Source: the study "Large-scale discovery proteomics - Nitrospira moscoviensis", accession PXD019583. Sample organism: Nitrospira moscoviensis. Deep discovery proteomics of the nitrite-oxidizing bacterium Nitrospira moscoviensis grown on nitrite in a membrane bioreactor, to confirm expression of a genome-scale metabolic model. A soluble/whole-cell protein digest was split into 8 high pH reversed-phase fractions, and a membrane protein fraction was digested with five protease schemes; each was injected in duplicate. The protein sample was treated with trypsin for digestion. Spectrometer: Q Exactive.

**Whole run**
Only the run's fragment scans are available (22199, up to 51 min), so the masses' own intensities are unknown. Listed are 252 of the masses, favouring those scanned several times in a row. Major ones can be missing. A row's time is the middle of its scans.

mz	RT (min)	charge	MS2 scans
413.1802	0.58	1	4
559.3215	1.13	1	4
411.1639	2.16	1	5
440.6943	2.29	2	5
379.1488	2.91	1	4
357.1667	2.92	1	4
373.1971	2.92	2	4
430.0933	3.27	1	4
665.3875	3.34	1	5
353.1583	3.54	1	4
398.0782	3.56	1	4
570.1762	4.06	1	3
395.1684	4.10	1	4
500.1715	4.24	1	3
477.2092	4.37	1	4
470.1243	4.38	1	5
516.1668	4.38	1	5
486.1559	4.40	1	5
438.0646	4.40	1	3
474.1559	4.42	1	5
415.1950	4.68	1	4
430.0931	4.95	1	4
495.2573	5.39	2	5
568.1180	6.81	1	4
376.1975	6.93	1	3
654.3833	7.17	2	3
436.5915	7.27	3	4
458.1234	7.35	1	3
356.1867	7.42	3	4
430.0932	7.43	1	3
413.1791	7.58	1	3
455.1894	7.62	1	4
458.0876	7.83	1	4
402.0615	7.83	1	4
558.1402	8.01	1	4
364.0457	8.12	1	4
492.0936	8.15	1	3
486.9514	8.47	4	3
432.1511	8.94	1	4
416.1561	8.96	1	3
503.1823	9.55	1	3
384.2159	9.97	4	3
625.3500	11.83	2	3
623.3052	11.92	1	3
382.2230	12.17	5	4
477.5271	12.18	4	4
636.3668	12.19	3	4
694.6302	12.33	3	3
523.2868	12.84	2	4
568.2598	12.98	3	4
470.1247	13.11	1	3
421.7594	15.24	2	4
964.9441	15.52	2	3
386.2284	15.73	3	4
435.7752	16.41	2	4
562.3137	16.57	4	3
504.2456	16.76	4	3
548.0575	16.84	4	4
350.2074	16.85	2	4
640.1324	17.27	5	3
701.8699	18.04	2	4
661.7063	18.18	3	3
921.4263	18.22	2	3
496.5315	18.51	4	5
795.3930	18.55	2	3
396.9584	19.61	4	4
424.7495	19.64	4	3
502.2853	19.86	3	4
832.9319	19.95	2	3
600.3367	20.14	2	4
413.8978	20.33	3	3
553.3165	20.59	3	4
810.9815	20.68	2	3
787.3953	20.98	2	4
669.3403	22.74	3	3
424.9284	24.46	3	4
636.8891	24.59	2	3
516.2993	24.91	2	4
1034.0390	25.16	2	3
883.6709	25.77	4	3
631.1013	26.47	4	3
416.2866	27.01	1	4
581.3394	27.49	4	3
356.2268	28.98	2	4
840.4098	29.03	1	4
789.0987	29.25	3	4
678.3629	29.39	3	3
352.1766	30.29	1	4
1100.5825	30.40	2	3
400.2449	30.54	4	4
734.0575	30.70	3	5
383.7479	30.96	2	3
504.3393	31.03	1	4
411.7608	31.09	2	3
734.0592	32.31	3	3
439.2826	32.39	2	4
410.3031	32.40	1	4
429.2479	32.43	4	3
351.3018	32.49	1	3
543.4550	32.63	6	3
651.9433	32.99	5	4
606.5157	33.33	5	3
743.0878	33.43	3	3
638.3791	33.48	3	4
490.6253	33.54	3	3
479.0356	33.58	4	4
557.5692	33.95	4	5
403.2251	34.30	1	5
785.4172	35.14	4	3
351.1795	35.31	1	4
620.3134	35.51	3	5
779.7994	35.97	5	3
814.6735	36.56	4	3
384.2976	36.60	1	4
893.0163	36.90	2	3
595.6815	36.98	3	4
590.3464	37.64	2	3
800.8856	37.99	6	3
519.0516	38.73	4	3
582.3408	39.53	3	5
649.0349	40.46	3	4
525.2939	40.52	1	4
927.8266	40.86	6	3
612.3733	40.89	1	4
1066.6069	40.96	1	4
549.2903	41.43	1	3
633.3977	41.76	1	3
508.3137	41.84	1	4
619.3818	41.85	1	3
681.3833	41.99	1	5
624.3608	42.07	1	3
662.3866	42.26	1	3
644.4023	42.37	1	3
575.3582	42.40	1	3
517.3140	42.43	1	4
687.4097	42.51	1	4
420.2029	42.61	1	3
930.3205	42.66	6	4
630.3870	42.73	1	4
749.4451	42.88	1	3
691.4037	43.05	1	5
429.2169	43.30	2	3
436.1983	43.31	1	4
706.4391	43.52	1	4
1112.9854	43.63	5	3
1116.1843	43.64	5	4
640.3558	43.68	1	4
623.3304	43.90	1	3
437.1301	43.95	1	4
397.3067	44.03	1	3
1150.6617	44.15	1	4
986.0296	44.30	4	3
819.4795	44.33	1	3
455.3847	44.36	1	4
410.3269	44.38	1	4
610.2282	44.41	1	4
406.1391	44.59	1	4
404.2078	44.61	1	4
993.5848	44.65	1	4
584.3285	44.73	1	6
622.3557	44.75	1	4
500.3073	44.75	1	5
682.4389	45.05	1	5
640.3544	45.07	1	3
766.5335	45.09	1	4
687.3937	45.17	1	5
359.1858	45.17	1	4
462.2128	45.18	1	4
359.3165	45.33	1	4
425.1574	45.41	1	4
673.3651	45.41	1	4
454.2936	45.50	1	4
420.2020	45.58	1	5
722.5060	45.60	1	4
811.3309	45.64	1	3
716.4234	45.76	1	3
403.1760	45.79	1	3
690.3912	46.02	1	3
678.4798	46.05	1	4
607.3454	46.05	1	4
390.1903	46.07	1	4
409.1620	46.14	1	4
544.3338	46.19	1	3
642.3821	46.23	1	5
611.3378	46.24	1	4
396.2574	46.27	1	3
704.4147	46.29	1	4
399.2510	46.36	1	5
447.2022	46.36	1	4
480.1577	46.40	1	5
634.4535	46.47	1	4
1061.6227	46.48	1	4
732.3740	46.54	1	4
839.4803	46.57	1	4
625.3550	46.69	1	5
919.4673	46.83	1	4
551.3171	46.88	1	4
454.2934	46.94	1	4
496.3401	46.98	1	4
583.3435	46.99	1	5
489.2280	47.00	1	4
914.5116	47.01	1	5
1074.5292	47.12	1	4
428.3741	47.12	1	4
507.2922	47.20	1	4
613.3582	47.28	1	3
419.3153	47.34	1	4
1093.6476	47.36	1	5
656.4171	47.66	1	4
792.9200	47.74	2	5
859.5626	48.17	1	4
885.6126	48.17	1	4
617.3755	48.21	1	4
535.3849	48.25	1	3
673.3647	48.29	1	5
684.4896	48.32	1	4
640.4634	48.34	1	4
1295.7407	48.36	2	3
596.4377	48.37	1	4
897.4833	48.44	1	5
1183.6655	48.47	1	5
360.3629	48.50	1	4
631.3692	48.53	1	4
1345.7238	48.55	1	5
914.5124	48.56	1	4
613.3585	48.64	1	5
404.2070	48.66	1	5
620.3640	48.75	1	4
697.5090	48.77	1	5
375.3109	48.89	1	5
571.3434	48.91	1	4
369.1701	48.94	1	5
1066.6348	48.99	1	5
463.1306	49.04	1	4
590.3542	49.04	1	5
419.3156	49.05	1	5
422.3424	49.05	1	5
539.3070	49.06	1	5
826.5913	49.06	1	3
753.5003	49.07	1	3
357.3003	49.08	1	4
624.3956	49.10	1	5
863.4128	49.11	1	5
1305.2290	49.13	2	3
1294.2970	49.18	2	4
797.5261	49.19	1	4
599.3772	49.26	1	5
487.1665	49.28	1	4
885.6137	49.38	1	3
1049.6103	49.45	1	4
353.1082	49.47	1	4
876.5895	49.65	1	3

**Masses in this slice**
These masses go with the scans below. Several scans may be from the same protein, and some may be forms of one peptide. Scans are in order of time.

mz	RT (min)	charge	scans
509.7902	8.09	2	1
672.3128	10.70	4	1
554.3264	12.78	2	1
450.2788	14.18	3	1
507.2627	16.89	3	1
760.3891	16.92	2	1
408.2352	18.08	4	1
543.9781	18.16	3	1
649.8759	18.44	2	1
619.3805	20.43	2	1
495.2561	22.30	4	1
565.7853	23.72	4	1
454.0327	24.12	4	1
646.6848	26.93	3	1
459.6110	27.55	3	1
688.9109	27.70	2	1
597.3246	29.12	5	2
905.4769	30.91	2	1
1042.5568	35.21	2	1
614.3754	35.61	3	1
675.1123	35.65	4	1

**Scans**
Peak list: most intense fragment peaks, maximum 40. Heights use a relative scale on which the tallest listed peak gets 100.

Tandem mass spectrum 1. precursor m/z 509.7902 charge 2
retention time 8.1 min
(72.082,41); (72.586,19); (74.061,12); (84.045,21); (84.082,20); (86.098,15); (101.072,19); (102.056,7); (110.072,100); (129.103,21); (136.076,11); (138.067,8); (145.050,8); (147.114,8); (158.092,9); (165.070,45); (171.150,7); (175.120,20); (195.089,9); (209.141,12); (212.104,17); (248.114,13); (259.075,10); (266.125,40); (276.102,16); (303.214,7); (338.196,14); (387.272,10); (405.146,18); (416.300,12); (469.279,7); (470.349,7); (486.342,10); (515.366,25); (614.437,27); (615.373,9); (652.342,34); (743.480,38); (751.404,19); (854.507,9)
Annotated peaks: 72.082 immonium V, 743.480 y6, 614.437 y5, 515.366 y4, 129.103 y1-H2O, 84.045 immonium E-H2O, 84.082 immonium K-NH3, 101.072 immonium Q, 405.146 b3, 212.104 b2-CH4SO, 276.102 b2, 86.098 immonium L/I, 416.300 y3, 259.075 b2-NH3, 854.507 y7-NH3, 147.114 y1, 102.056 immonium E, 303.214 y2
Best candidate: M(ox)QEVVLRK 0.99

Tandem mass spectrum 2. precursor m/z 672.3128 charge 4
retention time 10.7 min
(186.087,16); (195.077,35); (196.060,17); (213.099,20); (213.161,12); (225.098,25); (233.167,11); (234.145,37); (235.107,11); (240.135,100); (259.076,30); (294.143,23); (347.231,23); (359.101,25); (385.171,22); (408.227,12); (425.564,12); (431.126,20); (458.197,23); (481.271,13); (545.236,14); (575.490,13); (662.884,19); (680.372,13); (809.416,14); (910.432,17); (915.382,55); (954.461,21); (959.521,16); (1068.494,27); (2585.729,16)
Annotated peaks: 915.382 y10, 458.197 y5, 213.099 y2, 186.087 b2, 545.236 y6
Best candidate: NAPAAPAPATDQPKTDSHPSGESSSAGH via the M+1 peak 0.60

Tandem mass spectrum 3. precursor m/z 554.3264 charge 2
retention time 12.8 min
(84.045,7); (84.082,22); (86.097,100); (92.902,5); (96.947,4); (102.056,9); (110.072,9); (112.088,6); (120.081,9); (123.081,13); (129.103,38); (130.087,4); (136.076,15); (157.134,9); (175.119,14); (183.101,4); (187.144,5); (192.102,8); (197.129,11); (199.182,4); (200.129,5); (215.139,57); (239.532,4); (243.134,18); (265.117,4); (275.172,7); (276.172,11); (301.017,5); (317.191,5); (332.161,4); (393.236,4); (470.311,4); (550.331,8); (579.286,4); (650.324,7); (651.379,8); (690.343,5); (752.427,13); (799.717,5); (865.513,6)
Annotated peaks: 86.097 immonium L/I, 215.139 a2, 129.103 y1-H2O, 84.082 immonium K-NH3, 243.134 b2, 752.427 y6, 276.172 int(FK), 120.081 immonium F, 102.056 a1, 550.331 y4, 651.379 y5, 84.045 immonium E-H2O, 275.172 y2, 865.513 y7, 317.191 y5-H2O++, 130.087 y1-NH3
Best candidate: EIITTFKQK 0.99

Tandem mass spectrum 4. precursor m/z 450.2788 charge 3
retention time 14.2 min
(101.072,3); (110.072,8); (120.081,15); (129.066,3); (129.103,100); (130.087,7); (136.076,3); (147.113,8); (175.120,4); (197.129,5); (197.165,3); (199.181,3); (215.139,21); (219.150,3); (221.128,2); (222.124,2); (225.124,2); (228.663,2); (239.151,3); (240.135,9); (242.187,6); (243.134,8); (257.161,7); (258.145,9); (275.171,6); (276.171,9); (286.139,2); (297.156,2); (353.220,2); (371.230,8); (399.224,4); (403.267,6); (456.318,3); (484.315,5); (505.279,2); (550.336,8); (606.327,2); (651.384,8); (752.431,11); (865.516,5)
Against scan 3, the neutral mass is about 241.18 Da heavier. Recurring here: scan 3's y2, y4, y5, y6 and y7. Shifted by that mass: that scan's b2 to 484.315 (b4 here).
Annotated peaks: 129.103 y1-H2O, 120.081 immonium F, 752.431 y6, 258.145 y2-NH3, 371.230 b3, 651.384 y5, 147.113 y1, 550.336 y4, 257.161 y2-H2O, 130.087 y1-NH3, 403.267 y3, 242.187 b2, 275.171 y2, 865.516 y7, 484.315 b4, 456.318 a4, 101.072 immonium Q, 505.279 int(TFKQ), 353.220 b3-H2O
Best candidate: LKEIITTFKQK 0.99

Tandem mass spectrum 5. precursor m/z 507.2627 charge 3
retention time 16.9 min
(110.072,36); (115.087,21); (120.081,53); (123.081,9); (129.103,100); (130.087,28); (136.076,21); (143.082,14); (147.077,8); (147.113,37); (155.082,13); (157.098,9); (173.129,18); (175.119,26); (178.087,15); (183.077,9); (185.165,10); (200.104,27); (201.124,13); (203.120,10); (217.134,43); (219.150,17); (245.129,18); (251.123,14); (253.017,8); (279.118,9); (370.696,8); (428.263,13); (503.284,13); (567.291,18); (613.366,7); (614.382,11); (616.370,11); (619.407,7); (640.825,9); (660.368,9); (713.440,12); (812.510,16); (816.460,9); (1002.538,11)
Annotated peaks: 129.103 y1-H2O, 120.081 immonium F, 147.113 y1, 130.087 y1-NH3, 115.087 a2, 567.291 y11++, 143.082 b2, 201.124 y2-NH3, 1002.538 y10, 640.825 y12++
Best candidate: AAPFMSNGDRLAAAK 0.90

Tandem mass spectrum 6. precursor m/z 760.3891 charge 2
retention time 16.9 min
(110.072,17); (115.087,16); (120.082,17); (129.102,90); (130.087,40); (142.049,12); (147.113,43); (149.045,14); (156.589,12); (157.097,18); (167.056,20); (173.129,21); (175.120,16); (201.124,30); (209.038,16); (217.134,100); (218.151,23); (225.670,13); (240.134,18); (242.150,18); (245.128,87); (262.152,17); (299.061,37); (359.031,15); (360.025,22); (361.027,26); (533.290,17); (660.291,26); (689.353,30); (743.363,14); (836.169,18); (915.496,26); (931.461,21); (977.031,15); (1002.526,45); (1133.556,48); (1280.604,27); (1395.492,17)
Annotated peaks: 129.102 y1-H2O, 1133.556 y11, 1002.526 y10, 147.113 y1, 130.087 y1-NH3, 689.353 y13++, 201.124 y2-NH3, 915.496 y9, 218.151 y2, 240.134 b3, 120.082 immonium F, 115.087 a2
Best candidate: AAPFMSNGDRLAAAK 0.99

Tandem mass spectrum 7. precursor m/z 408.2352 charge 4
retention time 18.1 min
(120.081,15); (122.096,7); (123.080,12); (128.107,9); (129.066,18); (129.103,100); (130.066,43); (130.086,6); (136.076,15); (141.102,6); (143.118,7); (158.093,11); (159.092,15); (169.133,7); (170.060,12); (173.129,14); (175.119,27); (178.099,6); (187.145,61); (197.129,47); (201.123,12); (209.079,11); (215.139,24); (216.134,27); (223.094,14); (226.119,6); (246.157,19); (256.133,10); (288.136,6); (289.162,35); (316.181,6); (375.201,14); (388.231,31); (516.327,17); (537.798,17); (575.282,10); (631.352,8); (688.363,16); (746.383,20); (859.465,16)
Annotated peaks: 289.162 y3, 388.231 y4, 175.119 y1, 215.139 a2, 746.383 y7, 516.327 y5, 537.798 y10++, 859.465 y8, 158.093 y1-NH3, 631.352 y6, 316.181 y6++
Best candidate: EIVTISKIDDKVGGR 0.99

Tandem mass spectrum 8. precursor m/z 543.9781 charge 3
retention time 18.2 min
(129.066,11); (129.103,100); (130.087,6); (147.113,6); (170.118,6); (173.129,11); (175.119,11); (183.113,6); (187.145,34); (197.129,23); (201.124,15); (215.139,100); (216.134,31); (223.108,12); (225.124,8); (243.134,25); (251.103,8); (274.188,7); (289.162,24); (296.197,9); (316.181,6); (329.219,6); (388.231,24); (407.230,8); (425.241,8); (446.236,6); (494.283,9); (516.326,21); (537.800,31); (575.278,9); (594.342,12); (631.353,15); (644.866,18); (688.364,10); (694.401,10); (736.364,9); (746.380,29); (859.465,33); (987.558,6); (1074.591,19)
The same neutral mass as scan 7, at another charge and at about the same time. The peaks in common include scan 7's y3, y4, y5, y6, y6++, y7, y8 and y10++.
Annotated peaks: 215.139 a2, 859.465 y8, 216.134 int(SK), 537.800 y10++, 746.380 y7, 243.134 b2, 289.162 y3, 388.231 y4, 516.326 y5, 1074.591 y10, 644.866 y12++, 631.353 y6, 201.124 int(VT), 594.342 y11++, 175.119 y1, 173.129 int(VT-CO), 694.401 y13++, 494.283 y9++, 425.241 b4-H2O, 225.124 b2-H2O, 329.219 int(ISK), 316.181 y6++, 987.558 y9, 183.113 int(VT-H2O)
Best candidate: EIVTISKIDDKVGGR 0.99

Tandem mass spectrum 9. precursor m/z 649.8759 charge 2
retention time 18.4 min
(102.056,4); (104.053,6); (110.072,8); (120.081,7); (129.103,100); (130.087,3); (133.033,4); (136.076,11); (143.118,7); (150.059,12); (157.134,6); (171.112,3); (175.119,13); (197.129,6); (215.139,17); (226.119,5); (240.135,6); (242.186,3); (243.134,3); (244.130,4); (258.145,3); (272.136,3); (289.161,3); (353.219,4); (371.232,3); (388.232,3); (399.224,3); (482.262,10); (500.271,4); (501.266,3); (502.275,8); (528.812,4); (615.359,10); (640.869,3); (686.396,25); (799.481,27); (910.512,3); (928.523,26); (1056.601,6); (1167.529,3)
Annotated peaks: 799.481 y7, 928.523 y8, 686.396 y6, 215.139 a2, 175.119 y1, 482.262 b4-H2O, 615.359 y5, 502.275 y4, 240.135 int(KE-H2O), 102.056 a1, 353.219 b3-H2O, 500.271 b4, 528.812 y9++, 910.512 y8-H2O, 371.232 b3, 289.161 y2, 243.134 b2, 388.232 y3, 242.186 int(LK), 258.145 int(KE), 272.136 y2-NH3, 640.869 precursor-H2O++
Best candidate: ELKELALNVNR 0.99

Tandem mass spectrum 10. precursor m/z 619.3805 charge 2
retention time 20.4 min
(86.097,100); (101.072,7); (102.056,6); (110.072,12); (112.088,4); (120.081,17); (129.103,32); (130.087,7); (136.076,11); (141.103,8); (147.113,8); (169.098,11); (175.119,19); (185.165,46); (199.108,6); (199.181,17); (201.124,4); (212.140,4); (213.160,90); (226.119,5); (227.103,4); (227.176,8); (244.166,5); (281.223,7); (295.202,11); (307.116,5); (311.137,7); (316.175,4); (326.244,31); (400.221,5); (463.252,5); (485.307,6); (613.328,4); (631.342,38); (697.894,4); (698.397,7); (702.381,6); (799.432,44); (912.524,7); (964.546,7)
Annotated peaks: 86.097 immonium L/I, 213.160 b2, 185.165 a2, 799.432 y9, 631.342 y7, 129.103 y1-H2O, 326.244 b3, 199.181 int(IL-CO), 169.098 int(PA), 227.176 int(IL), 147.113 y1, 141.103 int(PA-CO), 130.087 y1-NH3, 912.524 y10, 702.381 y8, 226.119 int(PAG), 400.221 y9++, 463.252 y5, 613.328 y7-H2O, 316.175 y7++, 201.124 y2-NH3
Best candidate: IVILPAPAGTSAK 0.99

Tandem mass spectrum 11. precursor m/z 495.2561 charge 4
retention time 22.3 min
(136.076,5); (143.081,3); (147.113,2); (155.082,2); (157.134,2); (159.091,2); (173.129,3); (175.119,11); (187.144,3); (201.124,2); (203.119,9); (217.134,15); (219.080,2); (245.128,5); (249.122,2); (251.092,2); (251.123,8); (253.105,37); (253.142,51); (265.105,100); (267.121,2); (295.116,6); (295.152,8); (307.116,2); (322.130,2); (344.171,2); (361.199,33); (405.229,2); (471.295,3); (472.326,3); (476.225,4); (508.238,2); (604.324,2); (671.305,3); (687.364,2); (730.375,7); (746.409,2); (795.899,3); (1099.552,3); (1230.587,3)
Annotated peaks: 361.199 y2, 175.119 y1, 730.375 y13++, 476.225 y3, 795.899 y14++, 143.081 b2, 604.324 y4, 159.091 immonium W, 344.171 y2-NH3
Best candidate: AAPFMSNGDRLAAAKDWR via the M+1 peak 0.90

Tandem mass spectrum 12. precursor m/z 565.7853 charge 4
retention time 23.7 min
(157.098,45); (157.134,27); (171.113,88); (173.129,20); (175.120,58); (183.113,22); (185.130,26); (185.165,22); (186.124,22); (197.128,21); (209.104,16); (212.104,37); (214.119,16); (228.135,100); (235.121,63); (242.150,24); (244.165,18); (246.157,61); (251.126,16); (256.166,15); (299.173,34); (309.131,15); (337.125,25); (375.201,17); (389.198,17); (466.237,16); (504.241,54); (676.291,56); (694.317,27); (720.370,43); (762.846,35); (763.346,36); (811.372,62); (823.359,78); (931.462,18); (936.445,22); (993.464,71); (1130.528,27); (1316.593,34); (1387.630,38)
Annotated peaks: 228.135 int(LN), 171.113 b2, 823.359 y7, 993.464 y9, 235.121 int(PH), 811.372 y15++, 246.157 y2, 175.120 y1, 676.291 y6, 504.241 y4, 157.098 int(GV), 1387.630 y13, 212.104 int(NP), 763.346 y14++ isotope, 762.846 y14++, 299.173 int(ALN), 1316.593 y12, 157.134 int(AL-CO), 694.317 y13++, 1130.528 y10, 185.130 int(AL), 242.150 int(VAA), 936.445 y8, 375.201 y3, 209.104 int(HA), 256.166 int(AAL)
Best candidate: IGVAALNPHAGEHGLFGDEEAR 0.99

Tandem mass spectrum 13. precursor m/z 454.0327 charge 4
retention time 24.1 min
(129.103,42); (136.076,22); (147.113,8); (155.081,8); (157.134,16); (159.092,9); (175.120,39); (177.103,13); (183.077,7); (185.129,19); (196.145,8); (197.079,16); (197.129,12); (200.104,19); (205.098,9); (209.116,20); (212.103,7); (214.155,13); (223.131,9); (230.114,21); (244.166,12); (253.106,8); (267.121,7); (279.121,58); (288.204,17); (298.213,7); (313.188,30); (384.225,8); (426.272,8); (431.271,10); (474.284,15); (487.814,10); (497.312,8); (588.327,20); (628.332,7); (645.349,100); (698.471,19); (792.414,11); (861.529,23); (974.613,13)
Annotated peaks: 129.103 y1-H2O, 313.188 b3, 861.529 y7, 136.076 immonium Y, 698.471 y6, 185.129 b2, 157.134 a2, 974.613 y8, 244.166 y2, 487.814 y8++, 431.271 y7++, 147.113 y1, 384.225 int(AQLA), 497.312 b5, 426.272 b4, 298.213 int(LAL)
Best candidate: LAQLALTQLYGIRKPK 0.99

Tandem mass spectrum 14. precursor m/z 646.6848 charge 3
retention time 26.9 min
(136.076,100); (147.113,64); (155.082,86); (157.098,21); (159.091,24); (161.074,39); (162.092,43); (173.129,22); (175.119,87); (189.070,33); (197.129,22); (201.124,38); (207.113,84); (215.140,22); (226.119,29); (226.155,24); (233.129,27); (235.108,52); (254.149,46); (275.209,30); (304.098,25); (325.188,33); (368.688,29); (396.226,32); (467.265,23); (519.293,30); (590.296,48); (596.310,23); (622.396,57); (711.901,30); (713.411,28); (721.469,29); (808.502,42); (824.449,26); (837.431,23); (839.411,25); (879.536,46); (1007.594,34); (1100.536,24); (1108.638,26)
Annotated peaks: 207.113 a2, 147.113 y1, 622.396 y5, 235.108 b2, 879.536 y8, 254.149 int(PGV), 808.502 y7, 1007.594 y10, 325.188 int(PGVA), 396.226 int(PGVAA), 275.209 y2, 721.469 y6, 1108.638 y11, 467.265 y9-NH3++
Best candidate: FSPGVAAAETGAASVSFIKK 0.90

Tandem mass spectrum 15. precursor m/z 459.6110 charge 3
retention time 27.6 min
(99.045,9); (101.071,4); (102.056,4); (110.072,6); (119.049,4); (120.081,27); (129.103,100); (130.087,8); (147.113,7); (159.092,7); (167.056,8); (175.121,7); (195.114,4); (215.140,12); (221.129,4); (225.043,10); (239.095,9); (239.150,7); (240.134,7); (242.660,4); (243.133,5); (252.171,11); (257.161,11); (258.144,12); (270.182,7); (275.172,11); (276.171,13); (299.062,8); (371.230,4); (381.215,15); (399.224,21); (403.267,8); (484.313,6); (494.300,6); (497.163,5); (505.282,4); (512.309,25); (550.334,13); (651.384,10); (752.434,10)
Compared with scan 4, the neutral mass is about 28.00 Da heavier. Shared peaks include that scan's y1, y2, y3, y4, y5 and y6. Shifted by that mass: scan 4's b2 to 270.182, b3 to 399.224, b4 to 512.309.
Annotated peaks: 129.103 y1-H2O, 120.081 immonium F, 512.309 b4, 399.224 b3, 381.215 b3-H2O, 276.171 int(FK), 550.334 y4, 258.144 y2-NH3, 215.140 int(IT), 252.171 b2-H2O, 275.172 y2, 257.161 y2-H2O, 651.384 y5, 752.434 y6, 130.087 y1-NH3, 403.267 y3, 270.182 b2, 147.113 y1, 494.300 b4-H2O, 484.313 a4, 243.133 int(EI), 371.230 a3, 102.056 immonium E, 101.071 immonium Q
Best candidate: (fo)-LKEIITTFKQK 0.90

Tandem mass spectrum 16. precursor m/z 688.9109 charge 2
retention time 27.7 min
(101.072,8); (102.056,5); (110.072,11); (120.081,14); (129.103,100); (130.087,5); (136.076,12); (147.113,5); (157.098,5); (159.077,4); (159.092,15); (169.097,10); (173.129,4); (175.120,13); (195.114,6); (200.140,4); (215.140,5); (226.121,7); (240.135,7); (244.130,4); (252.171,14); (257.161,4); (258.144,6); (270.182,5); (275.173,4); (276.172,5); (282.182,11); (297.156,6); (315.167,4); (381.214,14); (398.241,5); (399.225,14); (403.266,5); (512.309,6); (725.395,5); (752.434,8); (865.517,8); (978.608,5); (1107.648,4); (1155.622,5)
The same neutral mass as scan 15, in a different charge state and at about the same time. Recurring here: that scan's b2, b3, b4, y1, y2, y3 and y6.
Annotated peaks: 129.103 y1-H2O, 120.081 immonium F, 252.171 b2-H2O, 399.225 b3, 381.214 b3-H2O, 101.072 immonium Q, 752.434 y6, 865.517 y7, 258.144 y2-NH3, 512.309 b4, 130.087 y1-NH3, 270.182 b2, 147.113 y1, 403.266 y3, 978.608 y8, 102.056 immonium E, 257.161 y2-H2O, 275.173 y2, 1107.648 y9
Best candidate: (fo)-LKEIITTFKQK 0.90

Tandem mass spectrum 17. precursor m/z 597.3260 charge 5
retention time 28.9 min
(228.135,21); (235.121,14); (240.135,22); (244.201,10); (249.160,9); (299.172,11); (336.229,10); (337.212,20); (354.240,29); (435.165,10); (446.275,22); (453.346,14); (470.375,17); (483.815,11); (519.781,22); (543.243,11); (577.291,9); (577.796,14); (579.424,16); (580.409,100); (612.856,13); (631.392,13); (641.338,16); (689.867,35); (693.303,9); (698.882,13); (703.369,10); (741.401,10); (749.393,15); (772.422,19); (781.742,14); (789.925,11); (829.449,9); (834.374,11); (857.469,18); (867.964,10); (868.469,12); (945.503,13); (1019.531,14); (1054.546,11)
Annotated peaks: 772.422 y14++, 857.469 y16++, 612.856 y11++, 698.882 y13++, 483.815 y9++, 1054.546 y20++, 703.369 y20+++
Best candidate: IGVAALNPHAGEHGLFGDEEARVILPAAR via the M+2 peak 0.60

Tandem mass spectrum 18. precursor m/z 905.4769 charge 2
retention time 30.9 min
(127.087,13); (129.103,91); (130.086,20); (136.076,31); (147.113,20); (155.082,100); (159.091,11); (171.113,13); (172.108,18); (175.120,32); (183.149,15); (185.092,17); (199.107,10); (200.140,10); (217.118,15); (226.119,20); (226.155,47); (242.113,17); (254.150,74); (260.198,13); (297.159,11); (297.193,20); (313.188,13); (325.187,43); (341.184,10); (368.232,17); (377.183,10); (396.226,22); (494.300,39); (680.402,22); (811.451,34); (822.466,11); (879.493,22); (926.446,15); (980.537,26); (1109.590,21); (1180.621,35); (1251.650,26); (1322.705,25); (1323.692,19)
Compared with scan 14, the neutral mass is about 128.09 Da lighter. The peaks in common include that scan's y1. Moved by the same mass: scan 14's y5 to 494.300 (y4 here), y7 to 680.402 (y6 here), y10 to 879.493 (y9 here), y11 to 980.537 (y10 here).
Annotated peaks: 129.103 y1-H2O, 254.150 int(PGV), 325.187 int(PGVA), 494.300 y4, 1180.621 y12, 980.537 y10, 1251.650 y13, 1322.705 y14, 396.226 int(PGVAA), 680.402 y6, 879.493 y9, 1109.590 y11, 130.086 y1-NH3, 147.113 y1, 242.113 int(SPG), 313.188 int(VAAA), 260.198 y2, 822.466 y8, 341.184 int(SPGV)
Best candidate: FSPGVAAAETGAASVSFIK 0.99

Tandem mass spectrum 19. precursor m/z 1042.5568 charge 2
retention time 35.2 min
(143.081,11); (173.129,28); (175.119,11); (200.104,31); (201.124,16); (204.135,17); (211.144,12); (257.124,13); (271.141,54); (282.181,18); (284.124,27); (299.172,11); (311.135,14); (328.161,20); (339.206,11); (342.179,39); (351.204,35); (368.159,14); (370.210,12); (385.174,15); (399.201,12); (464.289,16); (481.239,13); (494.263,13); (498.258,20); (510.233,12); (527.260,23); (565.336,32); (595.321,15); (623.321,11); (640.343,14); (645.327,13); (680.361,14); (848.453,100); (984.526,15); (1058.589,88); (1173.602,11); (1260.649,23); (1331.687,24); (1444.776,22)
Annotated peaks: 848.453 y8, 1058.589 y10, 271.141 b3, 342.179 b4, 351.204 y3, 565.336 y5, 200.104 int(AQ), 284.124 int(PAD), 1331.687 y13, 1260.649 y12, 527.260 b6, 1444.776 y14, 328.161 int(QAQ), 498.258 int(PADTL), 282.181 int(LPA), 204.135 y2, 464.289 y4, 385.174 int(PADT), 680.361 y6, 640.343 b7, 257.124 int(AQG), 494.263 int(PLPAD), 645.327 int(PADTLF), 510.233 b6-NH3, 399.201 int(AQAQ), 211.144 int(PL), 370.210 int(AQGI), 143.081 b2, 299.172 int(QGI), 623.321 b7-NH3
Best candidate: AAQAQGILASDPLPADTLFGK 0.98

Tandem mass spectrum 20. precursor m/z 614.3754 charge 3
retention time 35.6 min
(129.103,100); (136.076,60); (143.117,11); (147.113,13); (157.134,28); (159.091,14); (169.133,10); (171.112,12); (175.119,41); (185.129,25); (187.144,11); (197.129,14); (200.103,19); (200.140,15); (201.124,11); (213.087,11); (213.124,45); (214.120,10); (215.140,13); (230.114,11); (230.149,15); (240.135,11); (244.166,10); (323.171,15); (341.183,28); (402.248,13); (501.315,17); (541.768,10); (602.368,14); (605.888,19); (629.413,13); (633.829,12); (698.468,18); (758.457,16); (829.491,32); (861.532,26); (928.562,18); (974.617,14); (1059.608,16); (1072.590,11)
Compared with scan 13, the neutral mass is about 28.00 Da heavier. Shared peaks include scan 13's y1, y2, y6, y7 and y8. Shifted by that mass: that scan's b3 to 341.183.
Annotated peaks: 129.103 y1-H2O, 136.076 immonium Y, 213.124 b2, 341.183 b3, 861.532 y7, 185.129 a2, 698.468 y6, 323.171 b3-H2O, 602.368 y10++, 974.617 y8, 147.113 y1, 244.166 y2
Best candidate: (fo)-LAQLALTQLYGIRKPK 0.85

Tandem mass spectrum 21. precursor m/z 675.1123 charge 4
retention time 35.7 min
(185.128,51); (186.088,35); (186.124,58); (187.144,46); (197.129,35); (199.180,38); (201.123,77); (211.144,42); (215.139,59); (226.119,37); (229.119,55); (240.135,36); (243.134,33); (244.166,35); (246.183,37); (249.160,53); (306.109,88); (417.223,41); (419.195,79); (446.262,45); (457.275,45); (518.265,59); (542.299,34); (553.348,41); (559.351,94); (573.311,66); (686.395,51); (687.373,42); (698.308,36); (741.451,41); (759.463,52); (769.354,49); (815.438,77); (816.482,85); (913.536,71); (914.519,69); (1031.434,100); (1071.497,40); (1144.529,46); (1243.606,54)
Annotated peaks: 1031.434 b10, 559.351 y5, 816.482 y8, 913.536 y9, 1243.606 b12, 759.463 y7, 769.354 b8, 1144.529 b11, 446.262 y4, 457.275 y9++, 741.451 y7-H2O, 246.183 y2, 698.308 b7
Best candidate: TSVDHGTAFDIVGKGIADPGSLLEAVK 0.90

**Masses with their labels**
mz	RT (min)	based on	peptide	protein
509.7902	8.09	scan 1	M(ox)QEVVLRK	Uncharacterized protein (A0A0K2GGW2)
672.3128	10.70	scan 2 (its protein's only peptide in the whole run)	NAPAAPAPATDQPKTDSHPSGESSSAGH via the M+1 peak (uncertain)	secG, if the peptide is right (rests on one peptide)
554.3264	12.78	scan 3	EIITTFKQK	atpA
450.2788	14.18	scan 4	LKEIITTFKQK	atpA
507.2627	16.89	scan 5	AAPFMSNGDRLAAAK	Uncharacterized protein (A0A0K2GCT6)
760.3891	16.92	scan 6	AAPFMSNGDRLAAAK	Uncharacterized protein (A0A0K2GCT6)
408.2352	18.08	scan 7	EIVTISKIDDKVGGR	atpA
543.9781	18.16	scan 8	EIVTISKIDDKVGGR	atpA
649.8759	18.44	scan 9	ELKELALNVNR	Uncharacterized protein (A0A0K2GGW2)
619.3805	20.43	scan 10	IVILPAPAGTSAK	Uncharacterized protein (A0A0K2GCT6)
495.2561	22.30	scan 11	AAPFMSNGDRLAAAKDWR via the M+1 peak	Uncharacterized protein (A0A0K2GCT6)
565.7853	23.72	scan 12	IGVAALNPHAGEHGLFGDEEAR	pdxA
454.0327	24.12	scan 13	LAQLALTQLYGIRKPK	pdxA
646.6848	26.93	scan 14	FSPGVAAAETGAASVSFIKK	pdxA
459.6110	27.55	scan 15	(fo)-LKEIITTFKQK	atpA
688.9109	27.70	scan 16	(fo)-LKEIITTFKQK	atpA
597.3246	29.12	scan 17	IGVAALNPHAGEHGLFGDEEARVILPAAR via the M+2 peak (uncertain)	pdxA, if the peptide is right
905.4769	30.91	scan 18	FSPGVAAAETGAASVSFIK	pdxA
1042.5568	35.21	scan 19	AAQAQGILASDPLPADTLFGK	pdxA
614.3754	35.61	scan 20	(fo)-LAQLALTQLYGIRKPK	pdxA
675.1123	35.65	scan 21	TSVDHGTAFDIVGKGIADPGSLLEAVK	pdxA

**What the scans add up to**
- Scans 1 and 9: 2 peptides of Uncharacterized protein (NITMOv2_3785, A0A0K2GGW2). These scans cover residues 19-29 and 61-68 of its 90 residues.
- Scans 3, 4, 7, 8, 15 and 16: 3 peptides of ATP synthase subunit alpha (atpA, A0A0K2G725). These scans cover residues 474-499 of its 505 residues.
- Scans 5, 6, 10 and 11: 3 peptides of Uncharacterized protein (NITMOv2_2263, A0A0K2GCT6). These scans cover residues 30-60 of its 142 residues.
- Scans 12, 13, 14, 18, 19, 20 and 21: 6 peptides of 4-hydroxythreonine-4-phosphate dehydrogenase (pdxA, A0A0K2G7I5). These scans cover residues 100-119, 203-240, 248-268 and 309-335 of its 350 residues. Scan 17 may belong here too.